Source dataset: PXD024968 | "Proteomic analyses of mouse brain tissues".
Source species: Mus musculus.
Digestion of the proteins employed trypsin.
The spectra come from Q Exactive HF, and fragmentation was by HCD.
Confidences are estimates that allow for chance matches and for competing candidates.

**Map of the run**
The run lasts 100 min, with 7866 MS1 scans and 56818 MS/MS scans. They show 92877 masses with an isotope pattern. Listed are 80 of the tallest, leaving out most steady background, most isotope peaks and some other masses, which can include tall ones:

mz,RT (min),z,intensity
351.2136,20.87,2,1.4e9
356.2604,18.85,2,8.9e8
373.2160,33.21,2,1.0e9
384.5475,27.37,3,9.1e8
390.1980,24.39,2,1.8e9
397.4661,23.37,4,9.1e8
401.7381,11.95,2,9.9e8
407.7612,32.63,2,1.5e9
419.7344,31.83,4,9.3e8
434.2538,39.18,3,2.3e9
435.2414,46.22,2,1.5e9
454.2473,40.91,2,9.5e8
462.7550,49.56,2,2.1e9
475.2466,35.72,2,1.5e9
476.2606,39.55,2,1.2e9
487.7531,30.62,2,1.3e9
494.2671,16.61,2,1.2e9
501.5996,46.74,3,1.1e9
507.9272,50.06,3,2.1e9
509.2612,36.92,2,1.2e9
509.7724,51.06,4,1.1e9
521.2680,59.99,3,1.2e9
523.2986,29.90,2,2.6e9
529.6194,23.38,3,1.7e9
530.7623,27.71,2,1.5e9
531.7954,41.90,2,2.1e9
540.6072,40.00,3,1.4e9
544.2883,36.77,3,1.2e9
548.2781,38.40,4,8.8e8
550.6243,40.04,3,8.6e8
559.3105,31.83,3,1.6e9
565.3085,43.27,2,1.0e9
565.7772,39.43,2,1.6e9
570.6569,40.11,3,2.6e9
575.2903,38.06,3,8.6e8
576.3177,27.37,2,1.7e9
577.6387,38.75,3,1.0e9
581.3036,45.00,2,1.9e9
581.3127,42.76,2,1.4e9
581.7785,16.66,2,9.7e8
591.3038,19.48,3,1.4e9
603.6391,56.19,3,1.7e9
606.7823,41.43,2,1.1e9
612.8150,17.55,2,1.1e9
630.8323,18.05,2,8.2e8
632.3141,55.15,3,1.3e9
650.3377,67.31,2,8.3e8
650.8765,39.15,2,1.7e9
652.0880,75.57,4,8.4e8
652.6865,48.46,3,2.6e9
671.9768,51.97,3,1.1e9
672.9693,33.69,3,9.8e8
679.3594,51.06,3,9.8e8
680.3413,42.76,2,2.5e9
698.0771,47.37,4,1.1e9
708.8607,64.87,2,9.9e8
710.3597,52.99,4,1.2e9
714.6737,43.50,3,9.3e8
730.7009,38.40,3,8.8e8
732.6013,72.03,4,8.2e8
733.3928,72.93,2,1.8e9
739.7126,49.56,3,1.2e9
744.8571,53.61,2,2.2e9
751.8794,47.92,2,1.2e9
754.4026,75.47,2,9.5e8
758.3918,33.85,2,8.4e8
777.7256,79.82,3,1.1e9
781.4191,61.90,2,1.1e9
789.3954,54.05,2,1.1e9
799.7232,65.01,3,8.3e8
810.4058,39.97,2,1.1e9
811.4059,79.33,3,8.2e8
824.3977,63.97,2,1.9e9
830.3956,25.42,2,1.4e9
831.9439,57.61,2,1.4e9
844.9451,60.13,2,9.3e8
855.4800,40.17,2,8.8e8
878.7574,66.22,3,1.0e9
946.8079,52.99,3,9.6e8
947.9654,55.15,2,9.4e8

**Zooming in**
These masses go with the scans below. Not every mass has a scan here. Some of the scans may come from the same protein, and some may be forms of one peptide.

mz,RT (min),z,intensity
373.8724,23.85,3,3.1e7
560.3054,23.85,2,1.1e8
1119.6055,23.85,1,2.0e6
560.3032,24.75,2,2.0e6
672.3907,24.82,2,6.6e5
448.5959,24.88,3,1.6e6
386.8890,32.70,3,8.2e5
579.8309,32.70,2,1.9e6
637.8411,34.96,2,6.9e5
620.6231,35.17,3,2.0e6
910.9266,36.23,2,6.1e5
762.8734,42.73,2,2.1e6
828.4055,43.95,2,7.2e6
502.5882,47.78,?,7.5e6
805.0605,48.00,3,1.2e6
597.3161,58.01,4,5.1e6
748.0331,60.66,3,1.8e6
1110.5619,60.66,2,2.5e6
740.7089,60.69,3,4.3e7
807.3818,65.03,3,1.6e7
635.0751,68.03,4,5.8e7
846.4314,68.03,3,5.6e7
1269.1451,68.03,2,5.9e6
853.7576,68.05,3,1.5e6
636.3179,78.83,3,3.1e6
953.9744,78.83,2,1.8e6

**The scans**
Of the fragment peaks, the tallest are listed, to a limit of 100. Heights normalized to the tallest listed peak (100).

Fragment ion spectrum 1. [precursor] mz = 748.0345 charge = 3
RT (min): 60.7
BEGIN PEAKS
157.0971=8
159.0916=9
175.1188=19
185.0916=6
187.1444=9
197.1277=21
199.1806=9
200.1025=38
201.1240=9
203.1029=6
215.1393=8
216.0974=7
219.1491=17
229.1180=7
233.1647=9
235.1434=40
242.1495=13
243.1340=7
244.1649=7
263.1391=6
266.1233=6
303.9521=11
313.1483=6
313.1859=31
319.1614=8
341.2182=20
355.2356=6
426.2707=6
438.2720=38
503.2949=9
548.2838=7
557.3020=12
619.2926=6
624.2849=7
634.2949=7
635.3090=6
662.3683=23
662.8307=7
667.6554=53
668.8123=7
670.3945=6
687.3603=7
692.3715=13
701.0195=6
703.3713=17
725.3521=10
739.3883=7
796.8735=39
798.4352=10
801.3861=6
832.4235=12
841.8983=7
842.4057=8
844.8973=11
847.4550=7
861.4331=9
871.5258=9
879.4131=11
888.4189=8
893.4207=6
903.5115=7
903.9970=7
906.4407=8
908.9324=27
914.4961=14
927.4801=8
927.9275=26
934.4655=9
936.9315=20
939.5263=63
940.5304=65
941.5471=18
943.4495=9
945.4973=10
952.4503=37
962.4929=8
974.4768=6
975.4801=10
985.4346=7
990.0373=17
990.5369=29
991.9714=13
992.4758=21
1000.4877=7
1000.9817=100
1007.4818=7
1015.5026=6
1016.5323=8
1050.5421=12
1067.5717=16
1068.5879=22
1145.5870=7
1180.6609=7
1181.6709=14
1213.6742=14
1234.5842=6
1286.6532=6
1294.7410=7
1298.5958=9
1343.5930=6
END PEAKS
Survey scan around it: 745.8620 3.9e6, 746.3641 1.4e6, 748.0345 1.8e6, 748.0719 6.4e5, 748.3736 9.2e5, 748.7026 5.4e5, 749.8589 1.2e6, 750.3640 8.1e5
Possible sequences: unassigned

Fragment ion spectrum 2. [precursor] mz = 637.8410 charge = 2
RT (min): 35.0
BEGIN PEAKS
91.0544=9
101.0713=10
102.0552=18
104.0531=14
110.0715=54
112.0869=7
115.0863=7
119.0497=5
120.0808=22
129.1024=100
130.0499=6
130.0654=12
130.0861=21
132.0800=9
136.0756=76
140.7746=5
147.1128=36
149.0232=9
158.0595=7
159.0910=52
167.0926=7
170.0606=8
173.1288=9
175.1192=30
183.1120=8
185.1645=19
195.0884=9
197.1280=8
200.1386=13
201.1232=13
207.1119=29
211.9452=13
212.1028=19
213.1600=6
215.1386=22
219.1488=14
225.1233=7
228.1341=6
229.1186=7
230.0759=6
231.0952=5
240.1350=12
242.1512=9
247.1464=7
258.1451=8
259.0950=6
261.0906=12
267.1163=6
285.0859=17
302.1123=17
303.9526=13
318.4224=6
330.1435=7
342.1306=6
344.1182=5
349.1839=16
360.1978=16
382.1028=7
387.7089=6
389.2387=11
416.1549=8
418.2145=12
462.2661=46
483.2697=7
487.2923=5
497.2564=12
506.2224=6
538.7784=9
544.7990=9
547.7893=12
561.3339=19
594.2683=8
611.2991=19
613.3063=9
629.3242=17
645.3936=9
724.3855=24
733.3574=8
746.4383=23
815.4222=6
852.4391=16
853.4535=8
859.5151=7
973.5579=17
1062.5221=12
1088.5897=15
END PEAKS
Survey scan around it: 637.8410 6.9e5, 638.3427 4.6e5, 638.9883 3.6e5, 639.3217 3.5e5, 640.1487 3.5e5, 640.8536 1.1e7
Possible sequences:
  WDNLTQKLEK 99%
Source protein: Dystrophin (Dmd, P11531)
Fragment ions: 101.0713 [immonium Q], 102.0552 [immonium E], 129.1024 [y1-H2O], 130.0861 [y1-NH3], 147.1128 [y1], 159.0910 [immonium W], 258.1451 [y2-H2O], 302.1123 [b2], 389.2387 [y3], 416.1549 [b3], 544.7990 [y9^2], 629.3242 [prec-NH3^2], 645.3936 [y5], 746.4383 [y6], 859.5151 [y7], 973.5579 [y8], 1088.5897 [y9]

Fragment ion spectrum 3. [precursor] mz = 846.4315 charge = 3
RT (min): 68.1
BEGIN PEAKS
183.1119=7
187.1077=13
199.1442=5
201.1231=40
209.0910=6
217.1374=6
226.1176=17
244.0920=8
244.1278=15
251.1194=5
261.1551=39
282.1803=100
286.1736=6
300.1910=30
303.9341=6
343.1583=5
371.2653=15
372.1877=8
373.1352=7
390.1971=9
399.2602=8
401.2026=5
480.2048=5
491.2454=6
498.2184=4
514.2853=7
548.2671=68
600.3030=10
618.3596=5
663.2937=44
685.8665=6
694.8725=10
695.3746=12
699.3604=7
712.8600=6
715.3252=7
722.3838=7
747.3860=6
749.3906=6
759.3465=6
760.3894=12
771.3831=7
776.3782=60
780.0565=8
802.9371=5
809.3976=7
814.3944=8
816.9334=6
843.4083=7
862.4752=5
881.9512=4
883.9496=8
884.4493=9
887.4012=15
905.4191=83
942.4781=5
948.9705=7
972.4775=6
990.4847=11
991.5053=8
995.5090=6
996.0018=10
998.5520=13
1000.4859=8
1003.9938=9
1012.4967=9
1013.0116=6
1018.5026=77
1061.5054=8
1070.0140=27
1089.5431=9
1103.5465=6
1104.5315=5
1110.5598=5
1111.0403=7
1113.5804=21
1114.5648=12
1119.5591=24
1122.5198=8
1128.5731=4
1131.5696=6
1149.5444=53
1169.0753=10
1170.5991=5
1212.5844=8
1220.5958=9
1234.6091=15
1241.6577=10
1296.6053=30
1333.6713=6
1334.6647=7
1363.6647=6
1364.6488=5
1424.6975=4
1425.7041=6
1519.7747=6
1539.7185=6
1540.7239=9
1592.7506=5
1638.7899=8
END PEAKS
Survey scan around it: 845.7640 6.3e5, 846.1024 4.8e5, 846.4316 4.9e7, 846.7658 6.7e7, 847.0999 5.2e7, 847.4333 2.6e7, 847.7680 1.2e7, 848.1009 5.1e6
Possible sequences:
  LSVVDQEKVDKFMIELDGTENK 99%
Source protein: Beta-enolase (Eno3, P21550)
Fragment ions: 183.1119 [b2-H2O], 187.1077 [internal SV], 199.1442 [internal VV], 201.1231 [b2], 244.0920 [internal DQ], 244.1278 [y2-NH3], 261.1551 [y2], 282.1803 [b3-H2O], 286.1736 [internal SVV], 300.1910 [b3], 343.1583 [internal VDQ], 371.2653 [a4], 372.1877 [y3-H2O], 373.1352 [internal DQE], 390.1971 [y3], 399.2602 [b4], 401.2026 [internal SVVD], 491.2454 [y4], 514.2853 [b5], 548.2671 [y5], 663.2937 [y6], 685.8665 [b12-H2O^2], 694.8725 [b12^2], 695.3746 [b12^2 iso1], 712.8600 [y12^2], 759.3465 [y7-NH3], 760.3894 [b13^2], 771.3831 [b7], 776.3782 [y7], 816.9334 [b14^2], 883.9496 [y15^2], 884.4493 [y15^2 iso1], 887.4012 [y8-H2O], 905.4191 [y8], 995.5090 [b17^2], 996.0018 [b17^2 iso1], 998.5520 [b9], 1000.4859 [y9-H2O], 1003.9938 [y17-NH3^2], 1012.4967 [y17^2], 1018.5026 [y9], 1061.5054 [y18-NH3^2], 1070.0140 [y18^2], 1110.5598 [y19-H2O^2], 1111.0403 [y19-NH3^2], 1113.5804 [b10], 1119.5591 [y19^2], 1149.5444 [y10], 1169.0753 [y20^2], 1212.5844 [y21^2], 1241.6577 [b11], 1296.6053 [y11], 1424.6975 [y12], 1425.7041 [y12 iso1], 1519.7747 [b13], 1539.7185 [y13], 1540.7239 [y13 iso1], 1638.7899 [y14]

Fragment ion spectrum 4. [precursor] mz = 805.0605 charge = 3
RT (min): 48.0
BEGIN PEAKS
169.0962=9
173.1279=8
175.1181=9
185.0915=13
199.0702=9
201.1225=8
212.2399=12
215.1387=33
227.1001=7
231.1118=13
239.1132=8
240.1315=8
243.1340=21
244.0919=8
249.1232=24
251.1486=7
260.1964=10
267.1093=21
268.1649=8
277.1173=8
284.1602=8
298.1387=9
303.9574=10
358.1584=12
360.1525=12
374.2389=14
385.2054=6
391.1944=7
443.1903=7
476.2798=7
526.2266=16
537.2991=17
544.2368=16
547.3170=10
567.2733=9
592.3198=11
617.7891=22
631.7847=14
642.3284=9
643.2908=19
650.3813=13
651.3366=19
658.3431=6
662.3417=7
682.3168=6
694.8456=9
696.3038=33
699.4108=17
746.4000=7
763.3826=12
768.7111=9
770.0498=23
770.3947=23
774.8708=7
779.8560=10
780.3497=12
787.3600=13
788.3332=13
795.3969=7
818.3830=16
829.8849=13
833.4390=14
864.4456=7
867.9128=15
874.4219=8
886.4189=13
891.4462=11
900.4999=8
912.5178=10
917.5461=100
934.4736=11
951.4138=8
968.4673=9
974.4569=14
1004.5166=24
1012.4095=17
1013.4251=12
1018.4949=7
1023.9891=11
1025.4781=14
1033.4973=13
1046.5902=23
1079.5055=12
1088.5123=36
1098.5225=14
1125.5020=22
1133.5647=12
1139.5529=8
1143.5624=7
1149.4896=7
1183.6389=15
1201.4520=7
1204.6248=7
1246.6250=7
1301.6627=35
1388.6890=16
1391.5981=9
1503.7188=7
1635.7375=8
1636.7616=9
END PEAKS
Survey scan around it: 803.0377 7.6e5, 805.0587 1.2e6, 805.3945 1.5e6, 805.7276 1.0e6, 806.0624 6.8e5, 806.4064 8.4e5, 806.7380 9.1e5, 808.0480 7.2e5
Possible sequences:
  EFTTTVVSC[+57.0215]SPAELQTDASGGKK 90%
Source protein: Alanyl-tRNA editing protein Aarsd1 (Aarsd1, Q3THG9)
Fragment ions: 249.1232 [a2], 277.1173 [b2], 298.1387 [internal PAE], 360.1525 [b3-H2O], 476.2798 [y5], 547.3170 [y6], 642.3284 [y13-H2O^2], 651.3366 [y13^2], 662.3417 [y7], 694.8456 [y14^2], 763.3826 [y8], 774.8708 [y15^2], 818.3830 [y16^2], 867.9128 [y17^2], 874.4219 [y9-NH3], 891.4462 [y9], 1004.5166 [y10], 1018.4949 [y20^2], 1125.5020 [b22-NH3^2], 1133.5647 [y11], 1204.6248 [y12], 1301.6627 [y13], 1388.6890 [y14], 1391.5981 [b13-H2O], 1635.7375 [y16]

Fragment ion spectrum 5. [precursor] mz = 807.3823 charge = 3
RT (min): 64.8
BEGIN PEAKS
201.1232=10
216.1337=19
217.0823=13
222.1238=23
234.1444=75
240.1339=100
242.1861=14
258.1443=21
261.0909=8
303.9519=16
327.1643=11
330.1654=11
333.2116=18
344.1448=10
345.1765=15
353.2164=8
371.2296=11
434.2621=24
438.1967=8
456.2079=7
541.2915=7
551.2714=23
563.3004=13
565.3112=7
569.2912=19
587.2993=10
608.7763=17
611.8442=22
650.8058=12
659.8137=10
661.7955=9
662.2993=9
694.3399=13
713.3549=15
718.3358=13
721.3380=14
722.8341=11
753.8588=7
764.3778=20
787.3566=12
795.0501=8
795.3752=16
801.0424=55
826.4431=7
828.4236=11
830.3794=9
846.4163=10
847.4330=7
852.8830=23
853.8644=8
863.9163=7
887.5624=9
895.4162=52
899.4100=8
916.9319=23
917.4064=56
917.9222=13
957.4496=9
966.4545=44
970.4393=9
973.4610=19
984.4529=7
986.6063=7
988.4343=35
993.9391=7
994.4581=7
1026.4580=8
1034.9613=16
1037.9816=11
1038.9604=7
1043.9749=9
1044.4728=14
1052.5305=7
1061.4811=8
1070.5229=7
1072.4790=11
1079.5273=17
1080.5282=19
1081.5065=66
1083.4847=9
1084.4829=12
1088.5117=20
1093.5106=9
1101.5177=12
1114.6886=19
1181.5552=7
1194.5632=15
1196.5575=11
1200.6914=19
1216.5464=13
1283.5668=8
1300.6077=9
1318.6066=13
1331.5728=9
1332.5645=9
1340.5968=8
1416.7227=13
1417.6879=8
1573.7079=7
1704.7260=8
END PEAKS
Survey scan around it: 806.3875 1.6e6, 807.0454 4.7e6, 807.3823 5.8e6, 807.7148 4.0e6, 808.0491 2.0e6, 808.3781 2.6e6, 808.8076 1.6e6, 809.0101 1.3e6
Possible sequences: unassigned

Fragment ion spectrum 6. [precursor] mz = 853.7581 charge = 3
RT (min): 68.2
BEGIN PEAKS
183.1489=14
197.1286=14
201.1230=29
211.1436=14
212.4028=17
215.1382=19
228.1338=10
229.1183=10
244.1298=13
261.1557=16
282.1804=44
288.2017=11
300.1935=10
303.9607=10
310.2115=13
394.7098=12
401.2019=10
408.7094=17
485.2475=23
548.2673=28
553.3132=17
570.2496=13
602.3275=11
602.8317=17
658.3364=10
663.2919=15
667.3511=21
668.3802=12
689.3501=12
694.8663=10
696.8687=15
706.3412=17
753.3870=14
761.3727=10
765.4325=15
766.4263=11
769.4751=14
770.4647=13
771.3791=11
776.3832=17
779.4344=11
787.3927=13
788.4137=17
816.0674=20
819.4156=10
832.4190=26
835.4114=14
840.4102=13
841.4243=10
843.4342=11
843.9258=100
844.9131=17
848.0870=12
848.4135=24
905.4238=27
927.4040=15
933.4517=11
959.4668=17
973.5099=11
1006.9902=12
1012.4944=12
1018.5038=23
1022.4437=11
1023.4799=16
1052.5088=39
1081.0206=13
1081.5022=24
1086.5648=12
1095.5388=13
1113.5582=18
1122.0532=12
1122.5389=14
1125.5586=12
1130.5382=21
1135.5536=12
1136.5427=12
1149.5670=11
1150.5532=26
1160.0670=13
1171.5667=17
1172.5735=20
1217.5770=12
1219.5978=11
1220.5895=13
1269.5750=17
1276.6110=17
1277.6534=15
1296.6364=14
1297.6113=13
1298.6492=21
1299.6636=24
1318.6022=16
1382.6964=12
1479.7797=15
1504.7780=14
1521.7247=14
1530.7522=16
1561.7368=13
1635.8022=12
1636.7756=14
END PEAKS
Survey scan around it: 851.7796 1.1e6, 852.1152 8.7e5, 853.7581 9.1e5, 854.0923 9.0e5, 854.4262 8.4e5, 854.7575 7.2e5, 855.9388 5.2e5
Against scan 3, the neutral mass is about 21.98 Da heavier. Shared peaks include scan 3's b7, y2, y5, y6, y7, y8, y9 and y10. Shifted by that mass, divided by the ion's charge: that scan's b10 to 1135.5536, y17^2 to 1023.4799, y18^2 to 1081.0206, y19^2 to 1130.5382.
Possible sequences:
  LSVVDQEKVDKFMIELDGTENK with a sodium ion in place of a proton (+21.982 Da); the site is not settled 90%
Source protein: Beta-enolase (Eno3, P21550)
Fragment ions: 201.1230 [b2], 244.1298 [y2-NH3], 261.1557 [y2], 282.1804 [b3-H2O], 300.1935 [b3], 401.2019 [internal SVVD], 548.2673 [y5], 663.2919 [y6], 696.8687 [b12-H2O^2], 753.3870 [b7-H2O], 771.3791 [b7], 776.3832 [y7], 816.0674 [y21^3], 819.4156 [b14-NH3^2], 848.0870 [prec-NH3^3], 905.4238 [y8], 959.4668 [y16^2], 1018.5038 [y9], 1023.4799 [y17^2], 1081.0206 [y18^2], 1130.5382 [y19^2], 1135.5536 [b10], 1149.5670 [y10], 1171.5667 [y20-NH3^2], 1296.6364 [y11], 1561.7368 [y13]

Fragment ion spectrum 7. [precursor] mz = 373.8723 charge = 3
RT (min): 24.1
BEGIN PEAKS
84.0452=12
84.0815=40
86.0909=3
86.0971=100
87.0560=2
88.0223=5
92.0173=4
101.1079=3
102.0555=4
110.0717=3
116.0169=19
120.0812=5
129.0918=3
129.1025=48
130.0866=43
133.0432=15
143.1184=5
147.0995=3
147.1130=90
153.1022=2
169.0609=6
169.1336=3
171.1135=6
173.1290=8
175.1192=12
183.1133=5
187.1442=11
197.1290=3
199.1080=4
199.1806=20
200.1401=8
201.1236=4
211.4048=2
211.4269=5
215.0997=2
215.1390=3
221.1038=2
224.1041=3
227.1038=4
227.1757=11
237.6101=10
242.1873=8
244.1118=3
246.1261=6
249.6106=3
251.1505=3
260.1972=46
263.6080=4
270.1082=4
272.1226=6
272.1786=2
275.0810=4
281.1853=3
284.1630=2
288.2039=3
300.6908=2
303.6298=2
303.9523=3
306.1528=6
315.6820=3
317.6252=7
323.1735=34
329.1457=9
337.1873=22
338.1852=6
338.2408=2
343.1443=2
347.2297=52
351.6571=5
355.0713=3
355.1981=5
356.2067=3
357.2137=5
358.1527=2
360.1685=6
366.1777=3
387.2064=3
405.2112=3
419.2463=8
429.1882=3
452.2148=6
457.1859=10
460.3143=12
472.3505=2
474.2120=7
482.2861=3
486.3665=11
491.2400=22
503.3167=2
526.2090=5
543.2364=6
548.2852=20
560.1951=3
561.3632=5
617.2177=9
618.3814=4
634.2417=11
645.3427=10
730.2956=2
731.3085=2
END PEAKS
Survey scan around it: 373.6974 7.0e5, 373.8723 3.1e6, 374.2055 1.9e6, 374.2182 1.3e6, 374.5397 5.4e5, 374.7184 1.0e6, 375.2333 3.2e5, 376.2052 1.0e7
Possible sequences:
  KAC[+57.0215]NC[+57.0215]LLLK 99%
Source protein: Beta-enolase (Eno3, P21550) (or a close relative)
Fragment ions: 84.0815 [immonium K-NH3], 86.0971 [immonium L/I], 87.0560 [immonium N], 101.1079 [a1], 129.1025 [y1-H2O], 130.0866 [y1-NH3], 133.0432 [immonium C(cam)], 147.1130 [y1], 183.1133 [b2-NH3], 187.1442 [y3^2], 200.1401 [b2], 237.6101 [b4^2], 242.1873 [y2-H2O], 260.1972 [y2], 317.6252 [b5^2], 343.1443 [b3-NH3], 360.1685 [b3], 387.2064 [internal C[+57.0215]LL], 457.1859 [b4-NH3], 474.2120 [b4], 486.3665 [y4], 617.2177 [b5-NH3], 634.2417 [b5], 730.2956 [b6-NH3]

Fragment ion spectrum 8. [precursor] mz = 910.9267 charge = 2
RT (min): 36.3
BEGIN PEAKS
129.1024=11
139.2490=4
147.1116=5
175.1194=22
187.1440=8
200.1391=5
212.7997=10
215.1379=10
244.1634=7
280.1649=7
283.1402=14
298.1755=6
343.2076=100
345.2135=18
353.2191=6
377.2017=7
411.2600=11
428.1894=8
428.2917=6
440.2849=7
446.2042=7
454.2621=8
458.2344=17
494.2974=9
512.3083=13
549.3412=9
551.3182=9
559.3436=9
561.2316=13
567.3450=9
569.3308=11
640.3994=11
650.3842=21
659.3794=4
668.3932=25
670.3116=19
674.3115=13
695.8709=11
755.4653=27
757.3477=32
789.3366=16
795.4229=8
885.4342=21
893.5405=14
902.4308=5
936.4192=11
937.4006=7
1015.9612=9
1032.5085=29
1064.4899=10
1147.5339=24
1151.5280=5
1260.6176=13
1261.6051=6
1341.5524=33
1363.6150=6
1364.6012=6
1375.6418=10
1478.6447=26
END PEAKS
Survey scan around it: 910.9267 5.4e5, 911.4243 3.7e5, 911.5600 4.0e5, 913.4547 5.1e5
Possible sequences:
  N[-17.0265]GKYDLDFKSPDDPAR 70%
Source protein: Beta-enolase (Eno3, P21550), if the peptide is right
Fragment ions: 175.1194 [y1], 283.1402 [b3], 343.2076 [y3], 428.1894 [b4-H2O], 446.2042 [b4], 458.2344 [y4], 561.2316 [b5], 670.3116 [y6], 674.3115 [b6], 757.3477 [y7], 789.3366 [b7], 885.4342 [y8], 936.4192 [b8], 1032.5085 [y9], 1064.4899 [b9], 1147.5339 [y10], 1151.5280 [b10], 1260.6176 [y11], 1363.6150 [b12], 1375.6418 [y12], 1478.6447 [b13]

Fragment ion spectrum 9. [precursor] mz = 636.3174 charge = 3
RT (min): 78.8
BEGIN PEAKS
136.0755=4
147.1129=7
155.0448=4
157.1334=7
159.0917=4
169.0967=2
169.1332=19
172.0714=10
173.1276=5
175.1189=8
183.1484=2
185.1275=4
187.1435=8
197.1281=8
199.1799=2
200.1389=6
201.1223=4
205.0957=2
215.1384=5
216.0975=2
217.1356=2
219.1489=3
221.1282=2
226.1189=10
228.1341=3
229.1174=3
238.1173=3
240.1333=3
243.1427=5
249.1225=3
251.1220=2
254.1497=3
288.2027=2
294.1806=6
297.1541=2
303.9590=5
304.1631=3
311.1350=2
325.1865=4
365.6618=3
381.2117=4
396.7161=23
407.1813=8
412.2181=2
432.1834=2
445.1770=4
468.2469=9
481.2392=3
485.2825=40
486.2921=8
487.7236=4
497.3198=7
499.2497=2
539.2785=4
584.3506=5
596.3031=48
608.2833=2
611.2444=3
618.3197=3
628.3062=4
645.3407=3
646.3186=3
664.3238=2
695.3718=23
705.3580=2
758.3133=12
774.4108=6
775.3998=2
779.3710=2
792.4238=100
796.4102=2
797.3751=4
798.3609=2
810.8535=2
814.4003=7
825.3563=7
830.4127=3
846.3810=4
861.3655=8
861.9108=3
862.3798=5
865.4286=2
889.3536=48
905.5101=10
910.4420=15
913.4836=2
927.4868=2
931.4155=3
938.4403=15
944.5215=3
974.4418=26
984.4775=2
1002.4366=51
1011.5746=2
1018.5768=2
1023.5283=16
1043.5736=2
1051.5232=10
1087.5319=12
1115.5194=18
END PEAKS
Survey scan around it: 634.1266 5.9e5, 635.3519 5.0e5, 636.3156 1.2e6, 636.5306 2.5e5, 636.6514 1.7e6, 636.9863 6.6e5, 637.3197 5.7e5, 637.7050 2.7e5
Possible sequences:
  LAM[+15.9949]QEFMILPVGASSFK and a sodium ion in place of a proton (+21.982 Da), position not fixed by the fragments 90%
Source protein: Beta-enolase (Eno3, P21550)
Fragment ions: 147.1129 [y1], 157.1334 [a2], 169.1332 [internal PV-CO], 185.1275 [b2], 197.1281 [internal PV], 216.0975 [internal GAS], 228.1341 [internal VGA], 254.1497 [internal PVG], 294.1806 [y2], 325.1865 [internal PVGA], 381.2117 [y3], 396.7161 [y8^2], 412.2181 [internal PVGAS], 468.2469 [y4], 499.2497 [internal PVGASS], 539.2785 [y5], 596.3031 [y6], 611.2444 [b5], 695.3718 [y7], 758.3133 [b6], 774.4108 [y8-H2O], 775.3998 [y8-NH3], 792.4238 [y8], 825.3563 [b7-CH4SO], 861.9108 [y15^2], 889.3536 [b7], 905.5101 [y9], 938.4403 [b8-CH4SO], 974.4418 [a8], 1002.4366 [b8], 1051.5232 [b9-CH4SO], 1087.5319 [a9], 1115.5194 [b9]

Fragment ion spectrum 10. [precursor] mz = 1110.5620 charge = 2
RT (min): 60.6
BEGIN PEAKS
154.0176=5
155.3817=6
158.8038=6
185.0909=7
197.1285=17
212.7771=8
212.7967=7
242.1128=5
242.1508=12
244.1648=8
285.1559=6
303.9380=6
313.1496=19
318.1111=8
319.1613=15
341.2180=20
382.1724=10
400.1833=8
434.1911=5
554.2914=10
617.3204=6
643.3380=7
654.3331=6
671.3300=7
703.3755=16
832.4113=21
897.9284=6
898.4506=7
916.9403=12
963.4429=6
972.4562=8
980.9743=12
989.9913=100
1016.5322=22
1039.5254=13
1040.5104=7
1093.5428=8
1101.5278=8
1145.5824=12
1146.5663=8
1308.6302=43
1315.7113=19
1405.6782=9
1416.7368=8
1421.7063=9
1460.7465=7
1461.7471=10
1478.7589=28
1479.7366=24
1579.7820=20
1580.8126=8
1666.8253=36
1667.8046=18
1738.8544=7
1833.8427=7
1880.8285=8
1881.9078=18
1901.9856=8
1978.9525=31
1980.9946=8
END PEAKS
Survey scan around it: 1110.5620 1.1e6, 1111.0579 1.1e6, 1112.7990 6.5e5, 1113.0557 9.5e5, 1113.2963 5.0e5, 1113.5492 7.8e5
Possible sequences:
  AAVPSGASTGIYEALELRDGDK 99%
Source protein: Beta-enolase (Eno3, P21550) (or a close relative)
Fragment ions: 185.0909 [internal PS], 197.1285 [internal VP], 242.1128 [internal PSG], 242.1508 [b3], 313.1496 [internal PSGA], 319.1613 [y3], 400.1833 [internal PSGAS], 434.1911 [y4], 554.2914 [b7], 703.3755 [y6], 832.4113 [y7], 980.9743 [y19-H2O^2], 989.9913 [y19^2], 1016.5322 [y9], 1039.5254 [y20^2], 1145.5824 [y10], 1308.6302 [y11], 1421.7063 [y12], 1460.7465 [y13-H2O], 1461.7471 [y13-NH3], 1478.7589 [y13], 1579.7820 [y14], 1666.8253 [y15], 1881.9078 [y18], 1901.9856 [b19], 1978.9525 [y19]

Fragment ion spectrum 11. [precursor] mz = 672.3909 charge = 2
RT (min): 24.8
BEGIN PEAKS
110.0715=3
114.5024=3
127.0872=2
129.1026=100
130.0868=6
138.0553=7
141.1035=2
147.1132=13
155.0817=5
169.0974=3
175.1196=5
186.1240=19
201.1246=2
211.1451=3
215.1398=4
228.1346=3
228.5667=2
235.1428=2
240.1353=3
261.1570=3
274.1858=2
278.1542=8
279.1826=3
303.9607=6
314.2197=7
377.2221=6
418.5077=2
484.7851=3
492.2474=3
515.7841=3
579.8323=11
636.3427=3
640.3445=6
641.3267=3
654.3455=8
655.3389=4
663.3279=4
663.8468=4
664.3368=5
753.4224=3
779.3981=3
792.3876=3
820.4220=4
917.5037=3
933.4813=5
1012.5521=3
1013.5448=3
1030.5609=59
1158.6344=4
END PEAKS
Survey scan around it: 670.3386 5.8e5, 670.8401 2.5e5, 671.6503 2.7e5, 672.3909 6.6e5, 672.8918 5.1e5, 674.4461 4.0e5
Possible sequences:
  GKKPLNTLDVMK 99%
Source protein: Synaptopodin-2 (Synpo2, Q91YE8)
Fragment ions: 129.1026 [y1-H2O], 130.0868 [y1-NH3], 147.1132 [y1], 169.0974 [b2-NH3], 186.1240 [b2], 211.1451 [internal PL], 215.1398 [internal TL], 228.1346 [internal LN], 278.1542 [y2], 314.2197 [b3], 377.2221 [y3], 492.2474 [y4], 515.7841 [y9^2], 579.8323 [y10^2], 654.3455 [internal PLNTLD], 820.4220 [y7], 1012.5521 [y9-H2O], 1013.5448 [y9-NH3], 1030.5609 [y9]

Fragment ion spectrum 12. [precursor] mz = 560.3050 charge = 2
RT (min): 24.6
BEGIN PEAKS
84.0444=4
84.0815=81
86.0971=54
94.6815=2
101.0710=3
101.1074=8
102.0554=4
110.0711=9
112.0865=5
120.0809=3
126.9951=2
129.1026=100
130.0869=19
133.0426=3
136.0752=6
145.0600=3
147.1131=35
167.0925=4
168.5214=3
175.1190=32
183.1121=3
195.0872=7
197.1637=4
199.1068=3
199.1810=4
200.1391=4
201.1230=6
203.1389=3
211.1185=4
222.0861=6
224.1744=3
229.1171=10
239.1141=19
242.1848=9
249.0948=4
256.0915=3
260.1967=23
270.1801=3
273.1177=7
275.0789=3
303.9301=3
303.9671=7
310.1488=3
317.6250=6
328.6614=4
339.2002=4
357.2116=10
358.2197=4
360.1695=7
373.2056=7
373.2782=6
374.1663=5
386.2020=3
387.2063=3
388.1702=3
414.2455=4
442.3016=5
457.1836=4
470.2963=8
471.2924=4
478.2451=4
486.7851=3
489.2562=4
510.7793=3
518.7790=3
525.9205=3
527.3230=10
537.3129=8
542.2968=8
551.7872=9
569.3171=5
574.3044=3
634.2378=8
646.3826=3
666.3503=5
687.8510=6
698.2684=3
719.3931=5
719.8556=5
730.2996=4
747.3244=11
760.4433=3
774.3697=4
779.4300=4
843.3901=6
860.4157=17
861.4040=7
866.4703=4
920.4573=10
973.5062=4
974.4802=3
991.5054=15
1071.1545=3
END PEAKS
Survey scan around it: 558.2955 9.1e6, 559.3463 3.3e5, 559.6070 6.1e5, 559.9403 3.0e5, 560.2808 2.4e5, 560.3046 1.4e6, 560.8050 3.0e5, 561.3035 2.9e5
Same neutral mass as scan 7, in a different charge state and at about the same time. The peaks in common include that scan's b2, b3, b5, b5^2, y1 and y2.
Possible sequences:
  KAC[+57.0215]NC[+57.0215]LLLK 99%
Source protein: Beta-enolase (Eno3, P21550) (or a close relative)
Fragment ions: 84.0815 [immonium K-NH3], 86.0971 [immonium L/I], 101.1074 [a1], 129.1026 [y1-H2O], 130.0869 [y1-NH3], 133.0426 [immonium C(cam)], 147.1131 [y1], 183.1121 [b2-NH3], 200.1391 [b2], 242.1848 [y2-H2O], 260.1967 [y2], 317.6250 [b5^2], 360.1695 [b3], 373.2782 [y3], 374.1663 [b6^2], 387.2063 [internal C[+57.0215]LL], 457.1836 [b4-NH3], 478.2451 [b8-H2O^2], 551.7872 [prec-NH3^2], 634.2378 [b5], 730.2996 [b6-NH3], 747.3244 [b6], 760.4433 [y6], 843.3901 [b7-NH3], 860.4157 [b7], 920.4573 [y7], 973.5062 [b8], 974.4802 [y8-NH3], 991.5054 [y8]

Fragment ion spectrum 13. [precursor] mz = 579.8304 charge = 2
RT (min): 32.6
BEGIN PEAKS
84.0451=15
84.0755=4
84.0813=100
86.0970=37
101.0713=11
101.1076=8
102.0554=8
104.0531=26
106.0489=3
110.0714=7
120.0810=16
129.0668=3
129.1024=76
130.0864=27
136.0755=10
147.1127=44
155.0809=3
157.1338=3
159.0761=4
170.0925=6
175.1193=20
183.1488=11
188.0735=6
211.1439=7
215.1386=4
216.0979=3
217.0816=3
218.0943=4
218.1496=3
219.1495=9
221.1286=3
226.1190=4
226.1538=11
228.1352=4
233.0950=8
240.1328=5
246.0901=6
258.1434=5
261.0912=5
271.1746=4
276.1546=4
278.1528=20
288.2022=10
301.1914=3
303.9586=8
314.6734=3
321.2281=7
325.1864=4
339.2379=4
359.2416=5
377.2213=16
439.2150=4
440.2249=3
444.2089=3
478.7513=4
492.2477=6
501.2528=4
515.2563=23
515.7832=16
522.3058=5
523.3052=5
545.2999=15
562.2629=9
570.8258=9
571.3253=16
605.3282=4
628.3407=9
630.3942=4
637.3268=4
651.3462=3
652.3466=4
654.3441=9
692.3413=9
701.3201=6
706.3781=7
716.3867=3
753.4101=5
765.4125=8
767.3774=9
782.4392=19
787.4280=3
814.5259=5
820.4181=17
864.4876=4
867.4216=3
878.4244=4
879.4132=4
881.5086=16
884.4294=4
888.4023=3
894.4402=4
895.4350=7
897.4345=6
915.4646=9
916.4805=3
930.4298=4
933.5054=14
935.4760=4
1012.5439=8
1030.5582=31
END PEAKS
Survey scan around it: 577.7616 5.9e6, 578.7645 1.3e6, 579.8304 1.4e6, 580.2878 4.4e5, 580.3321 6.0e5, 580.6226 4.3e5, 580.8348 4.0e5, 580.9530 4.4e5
Compared with scan 11, the neutral mass is about 185.12 Da lighter. The peaks in common include that scan's y1, y2, y3, y4, y7, y9 and y9^2.
Possible sequences:
  KPLNTLDVMK 99%
Source protein: Synaptopodin-2 (Synpo2, Q91YE8)
Fragment ions: 84.0813 [immonium K-NH3], 86.0970 [immonium L/I], 101.1076 [a1], 104.0531 [immonium M], 129.1024 [y1-H2O], 130.0864 [y1-NH3], 147.1127 [y1], 226.1538 [b2], 278.1528 [y2], 321.2281 [b3-H2O], 325.1864 [internal PLN], 339.2379 [b3], 377.2213 [y3], 444.2089 [internal NTLD], 492.2477 [y4], 515.7832 [y9^2], 570.8258 [prec-H2O^2], 605.3282 [y5], 654.3441 [internal PLNTLD], 706.3781 [y6], 765.4125 [b7-NH3], 782.4392 [b7], 820.4181 [y7], 864.4876 [b8-NH3], 881.5086 [b8], 916.4805 [y8-NH3], 933.5054 [y8], 1012.5439 [b9], 1030.5582 [y9]

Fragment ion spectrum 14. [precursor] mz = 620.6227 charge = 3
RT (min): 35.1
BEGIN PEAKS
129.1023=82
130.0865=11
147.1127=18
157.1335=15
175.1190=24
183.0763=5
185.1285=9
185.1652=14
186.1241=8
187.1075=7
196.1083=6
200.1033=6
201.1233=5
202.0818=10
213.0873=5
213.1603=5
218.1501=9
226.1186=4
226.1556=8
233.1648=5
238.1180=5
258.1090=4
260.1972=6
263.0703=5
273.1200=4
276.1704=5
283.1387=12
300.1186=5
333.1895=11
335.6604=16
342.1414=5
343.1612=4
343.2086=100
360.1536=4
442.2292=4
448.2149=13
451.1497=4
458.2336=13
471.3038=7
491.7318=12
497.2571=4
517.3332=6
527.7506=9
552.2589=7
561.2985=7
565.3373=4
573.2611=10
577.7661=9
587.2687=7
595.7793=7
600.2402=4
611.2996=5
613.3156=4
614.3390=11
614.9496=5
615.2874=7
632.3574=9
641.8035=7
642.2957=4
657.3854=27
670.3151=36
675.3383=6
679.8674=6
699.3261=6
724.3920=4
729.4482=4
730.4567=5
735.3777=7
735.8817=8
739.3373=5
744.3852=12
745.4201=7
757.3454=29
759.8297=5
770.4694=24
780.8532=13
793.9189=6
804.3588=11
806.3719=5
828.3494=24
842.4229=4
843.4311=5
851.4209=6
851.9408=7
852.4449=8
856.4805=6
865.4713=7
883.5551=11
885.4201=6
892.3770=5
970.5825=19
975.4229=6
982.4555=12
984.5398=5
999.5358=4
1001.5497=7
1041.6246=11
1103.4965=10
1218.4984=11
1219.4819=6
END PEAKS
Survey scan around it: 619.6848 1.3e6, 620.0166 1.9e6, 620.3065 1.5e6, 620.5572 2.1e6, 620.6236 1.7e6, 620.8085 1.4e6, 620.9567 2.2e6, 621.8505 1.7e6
Possible sequences:
  NGKYDLDFKSPDDPAR plus a sodium ion in place of a proton (+21.982 Da), site not determined 90%
Source protein: Beta-enolase (Eno3, P21550)
Fragment ions: 175.1190 [y1], 283.1387 [b3-NH3], 300.1186 [internal SPD], 335.6604 [y6^2], 343.2086 [y3], 458.2336 [y4], 552.2589 [b9^2], 573.2611 [y5], 587.2687 [b10-NH3^2], 595.7793 [b10^2], 614.9496 [prec-NH3^3], 615.2874 [prec-NH3^3 iso1], 641.8035 [y11^2], 670.3151 [y6], 699.3261 [y12^2], 739.3373 [y7-H2O], 757.3454 [y7], 780.8532 [y13^2], 828.3494 [b7], 975.4229 [b8]

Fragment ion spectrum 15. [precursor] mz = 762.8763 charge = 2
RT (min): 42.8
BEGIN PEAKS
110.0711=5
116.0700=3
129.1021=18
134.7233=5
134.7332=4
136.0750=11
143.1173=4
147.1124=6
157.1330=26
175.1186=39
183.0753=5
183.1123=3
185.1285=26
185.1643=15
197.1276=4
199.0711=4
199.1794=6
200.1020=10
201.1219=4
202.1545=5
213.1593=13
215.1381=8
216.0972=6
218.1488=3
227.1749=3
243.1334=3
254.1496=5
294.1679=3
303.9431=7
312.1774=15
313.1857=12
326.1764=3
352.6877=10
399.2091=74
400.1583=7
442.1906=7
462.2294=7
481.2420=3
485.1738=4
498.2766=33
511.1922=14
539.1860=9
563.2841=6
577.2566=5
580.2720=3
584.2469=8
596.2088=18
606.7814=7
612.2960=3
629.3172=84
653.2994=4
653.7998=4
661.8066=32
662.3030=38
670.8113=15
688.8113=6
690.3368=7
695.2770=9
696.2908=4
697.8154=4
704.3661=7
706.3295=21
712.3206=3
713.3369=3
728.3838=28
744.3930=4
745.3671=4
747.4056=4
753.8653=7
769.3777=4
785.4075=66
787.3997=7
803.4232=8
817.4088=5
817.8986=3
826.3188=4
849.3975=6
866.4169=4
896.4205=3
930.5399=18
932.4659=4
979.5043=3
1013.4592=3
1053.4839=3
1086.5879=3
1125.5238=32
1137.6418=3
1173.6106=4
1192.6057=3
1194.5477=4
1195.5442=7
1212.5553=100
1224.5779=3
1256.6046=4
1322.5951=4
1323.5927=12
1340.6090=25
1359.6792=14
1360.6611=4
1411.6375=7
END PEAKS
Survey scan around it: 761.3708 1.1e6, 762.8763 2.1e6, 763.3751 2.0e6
Possible sequences:
  LAQSN[-17.0265]GWGVMVSHR 70%
Source protein: Beta-enolase (Eno3, P21550) (or a close relative), if the peptide is right
Fragment ions: 110.0711 [immonium H], 157.1330 [a2], 175.1186 [y1], 185.1285 [b2], 200.1020 [internal AQ], 216.0972 [internal QS], 294.1679 [y2-H2O], 312.1774 [y2], 313.1857 [b3], 399.2091 [y3], 498.2766 [y4], 606.7814 [y11^2], 612.2960 [y5-NH3], 629.3172 [y5], 661.8066 [y12-H2O^2], 662.3030 [y12-NH3^2], 670.8113 [y12^2], 697.8154 [y13-NH3^2], 706.3295 [y13^2], 728.3838 [y6], 753.8653 [prec-H2O^2], 785.4075 [y7], 896.4205 [b9], 1125.5238 [y10], 1194.5477 [y11-H2O], 1195.5442 [b12-H2O], 1212.5553 [y11], 1322.5951 [y12-H2O], 1323.5927 [y12-NH3], 1340.6090 [y12]

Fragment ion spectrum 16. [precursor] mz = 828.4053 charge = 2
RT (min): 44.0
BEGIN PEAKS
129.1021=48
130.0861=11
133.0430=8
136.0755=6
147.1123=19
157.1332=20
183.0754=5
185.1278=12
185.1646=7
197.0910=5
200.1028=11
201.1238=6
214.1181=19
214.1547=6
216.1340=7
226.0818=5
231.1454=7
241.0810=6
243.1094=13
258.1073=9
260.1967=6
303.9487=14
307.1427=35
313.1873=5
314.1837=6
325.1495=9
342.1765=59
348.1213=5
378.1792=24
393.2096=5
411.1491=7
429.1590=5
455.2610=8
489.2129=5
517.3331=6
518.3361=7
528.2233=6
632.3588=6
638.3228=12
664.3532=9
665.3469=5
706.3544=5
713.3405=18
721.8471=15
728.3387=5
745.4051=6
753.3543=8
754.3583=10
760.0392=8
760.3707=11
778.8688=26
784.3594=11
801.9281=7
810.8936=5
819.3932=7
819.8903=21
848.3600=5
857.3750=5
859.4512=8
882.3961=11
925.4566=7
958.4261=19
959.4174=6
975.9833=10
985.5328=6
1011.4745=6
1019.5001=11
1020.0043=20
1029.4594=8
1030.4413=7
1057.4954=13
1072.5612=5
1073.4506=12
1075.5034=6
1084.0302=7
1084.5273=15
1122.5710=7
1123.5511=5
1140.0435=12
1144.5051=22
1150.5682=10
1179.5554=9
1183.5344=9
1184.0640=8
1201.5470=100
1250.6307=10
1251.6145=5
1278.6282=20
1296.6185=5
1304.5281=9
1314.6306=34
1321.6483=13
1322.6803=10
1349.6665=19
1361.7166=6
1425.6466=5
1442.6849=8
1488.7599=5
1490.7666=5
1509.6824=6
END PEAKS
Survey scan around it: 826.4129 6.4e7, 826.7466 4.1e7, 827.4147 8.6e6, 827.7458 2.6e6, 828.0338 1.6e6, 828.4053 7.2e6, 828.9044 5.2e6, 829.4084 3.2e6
Possible sequences:
  VNQIGSVTESLQAC[+57.0215]K with a sodium ion in place of a proton (+21.982 Da); the site is not settled 45%
  VNQIGSVTESIQAC[+57.0215]K, carrying a sodium ion in place of a proton (+21.982 Da) at an undetermined site 45%
These differ only by I and L, which have the same mass.
Source protein: Beta-enolase (Eno3, P21550) (or a close relative)
Fragment ions (first sequence): 129.1021 [y1-H2O], 130.0861 [y1-NH3], 133.0430 [immonium C(cam)], 147.1123 [y1], 197.0910 [b2-NH3], 200.1028 [internal QA], 201.1238 [internal VT], 214.1181 [b2], 243.1094 [internal NQ], 307.1427 [y2], 313.1873 [internal LQA], 314.1837 [a3], 325.1495 [b3-NH3], 342.1765 [b3], 378.1792 [y3], 455.2610 [b4], 489.2129 [y4-NH3], 706.3544 [y6], 713.3405 [y13-NH3^2], 721.8471 [y13^2], 778.8688 [y14^2], 819.3932 [prec-H2O^2], 819.8903 [prec-NH3^2], 857.3750 [y7], 958.4261 [y8], 1057.4954 [y9], 1122.5710 [a11], 1150.5682 [b11], 1183.5344 [y11-H2O], 1201.5470 [y11], 1250.6307 [a12], 1278.6282 [b12], 1296.6185 [y12-H2O], 1314.6306 [y12], 1349.6665 [b13], 1442.6849 [y13], 1509.6824 [b14]

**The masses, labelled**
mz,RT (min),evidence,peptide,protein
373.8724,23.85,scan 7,KAC[+57.0215]NC[+57.0215]LLLK,Eno3 (or a close relative)
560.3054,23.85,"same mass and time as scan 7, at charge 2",KAC[+57.0215]NC[+57.0215]LLLK,Eno3 (or a close relative)
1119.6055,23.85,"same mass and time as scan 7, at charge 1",KAC[+57.0215]NC[+57.0215]LLLK,Eno3 (or a close relative)
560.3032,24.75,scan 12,KAC[+57.0215]NC[+57.0215]LLLK,Eno3 (or a close relative)
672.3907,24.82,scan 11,GKKPLNTLDVMK,Synpo2
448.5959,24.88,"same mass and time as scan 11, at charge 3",GKKPLNTLDVMK,Synpo2
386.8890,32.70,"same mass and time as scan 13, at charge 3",KPLNTLDVMK,Synpo2
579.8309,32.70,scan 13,KPLNTLDVMK,Synpo2
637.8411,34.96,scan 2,WDNLTQKLEK,Dmd
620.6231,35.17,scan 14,NGKYDLDFKSPDDPAR with a sodium ion in place of a proton (+21.982 Da); the site is not settled,Eno3
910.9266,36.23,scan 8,N[-17.0265]GKYDLDFKSPDDPAR (uncertain),"Eno3, if the peptide is right"
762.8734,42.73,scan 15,LAQSN[-17.0265]GWGVMVSHR (uncertain),"Eno3 (or a close relative), if the peptide is right"
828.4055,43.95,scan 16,VNQIGSVTESLQAC[+57.0215]K with a sodium ion in place of a proton (+21.982 Da) (unlocalised) (I or L uncertain),Eno3 (or a close relative)
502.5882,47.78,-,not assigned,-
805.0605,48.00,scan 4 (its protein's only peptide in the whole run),EFTTTVVSC[+57.0215]SPAELQTDASGGKK,Aarsd1 (rests on one peptide)
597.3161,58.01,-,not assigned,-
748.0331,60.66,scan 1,not assigned,-
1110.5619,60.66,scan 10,AAVPSGASTGIYEALELRDGDK,Eno3 (or a close relative)
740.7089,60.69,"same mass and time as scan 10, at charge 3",AAVPSGASTGIYEALELRDGDK,Eno3 (or a close relative)
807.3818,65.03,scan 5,not assigned,-
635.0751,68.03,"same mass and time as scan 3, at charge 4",LSVVDQEKVDKFMIELDGTENK,Eno3
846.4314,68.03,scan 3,LSVVDQEKVDKFMIELDGTENK,Eno3
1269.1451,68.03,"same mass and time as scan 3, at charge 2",LSVVDQEKVDKFMIELDGTENK,Eno3
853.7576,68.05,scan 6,"LSVVDQEKVDKFMIELDGTENK and a sodium ion in place of a proton (+21.982 Da), position not fixed by the fragments",Eno3
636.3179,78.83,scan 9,"LAM[+15.9949]QEFMILPVGASSFK plus a sodium ion in place of a proton (+21.982 Da), site not determined",Eno3
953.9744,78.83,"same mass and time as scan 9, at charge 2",LAM[+15.9949]QEFMILPVGASSFK with a sodium ion in place of a proton (+21.982 Da); the site is not settled,Eno3

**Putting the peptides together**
- Scans 3, 6, 7, 9, 10, 12, 14 and 16: 6 peptides of Beta-enolase (Eno3, P21550). These scans cover residues 33-54, 82-103, 163-179, 254-269 and 335-358 of its 434 residues. 3 of the peptides could also come from a close relative. Scans 8 and 15 may belong here too.
- Scans 11 and 13: 2 peptides of Synaptopodin-2 (Synpo2, Q91YE8). These scans cover residues 948-959 of its 1087 residues.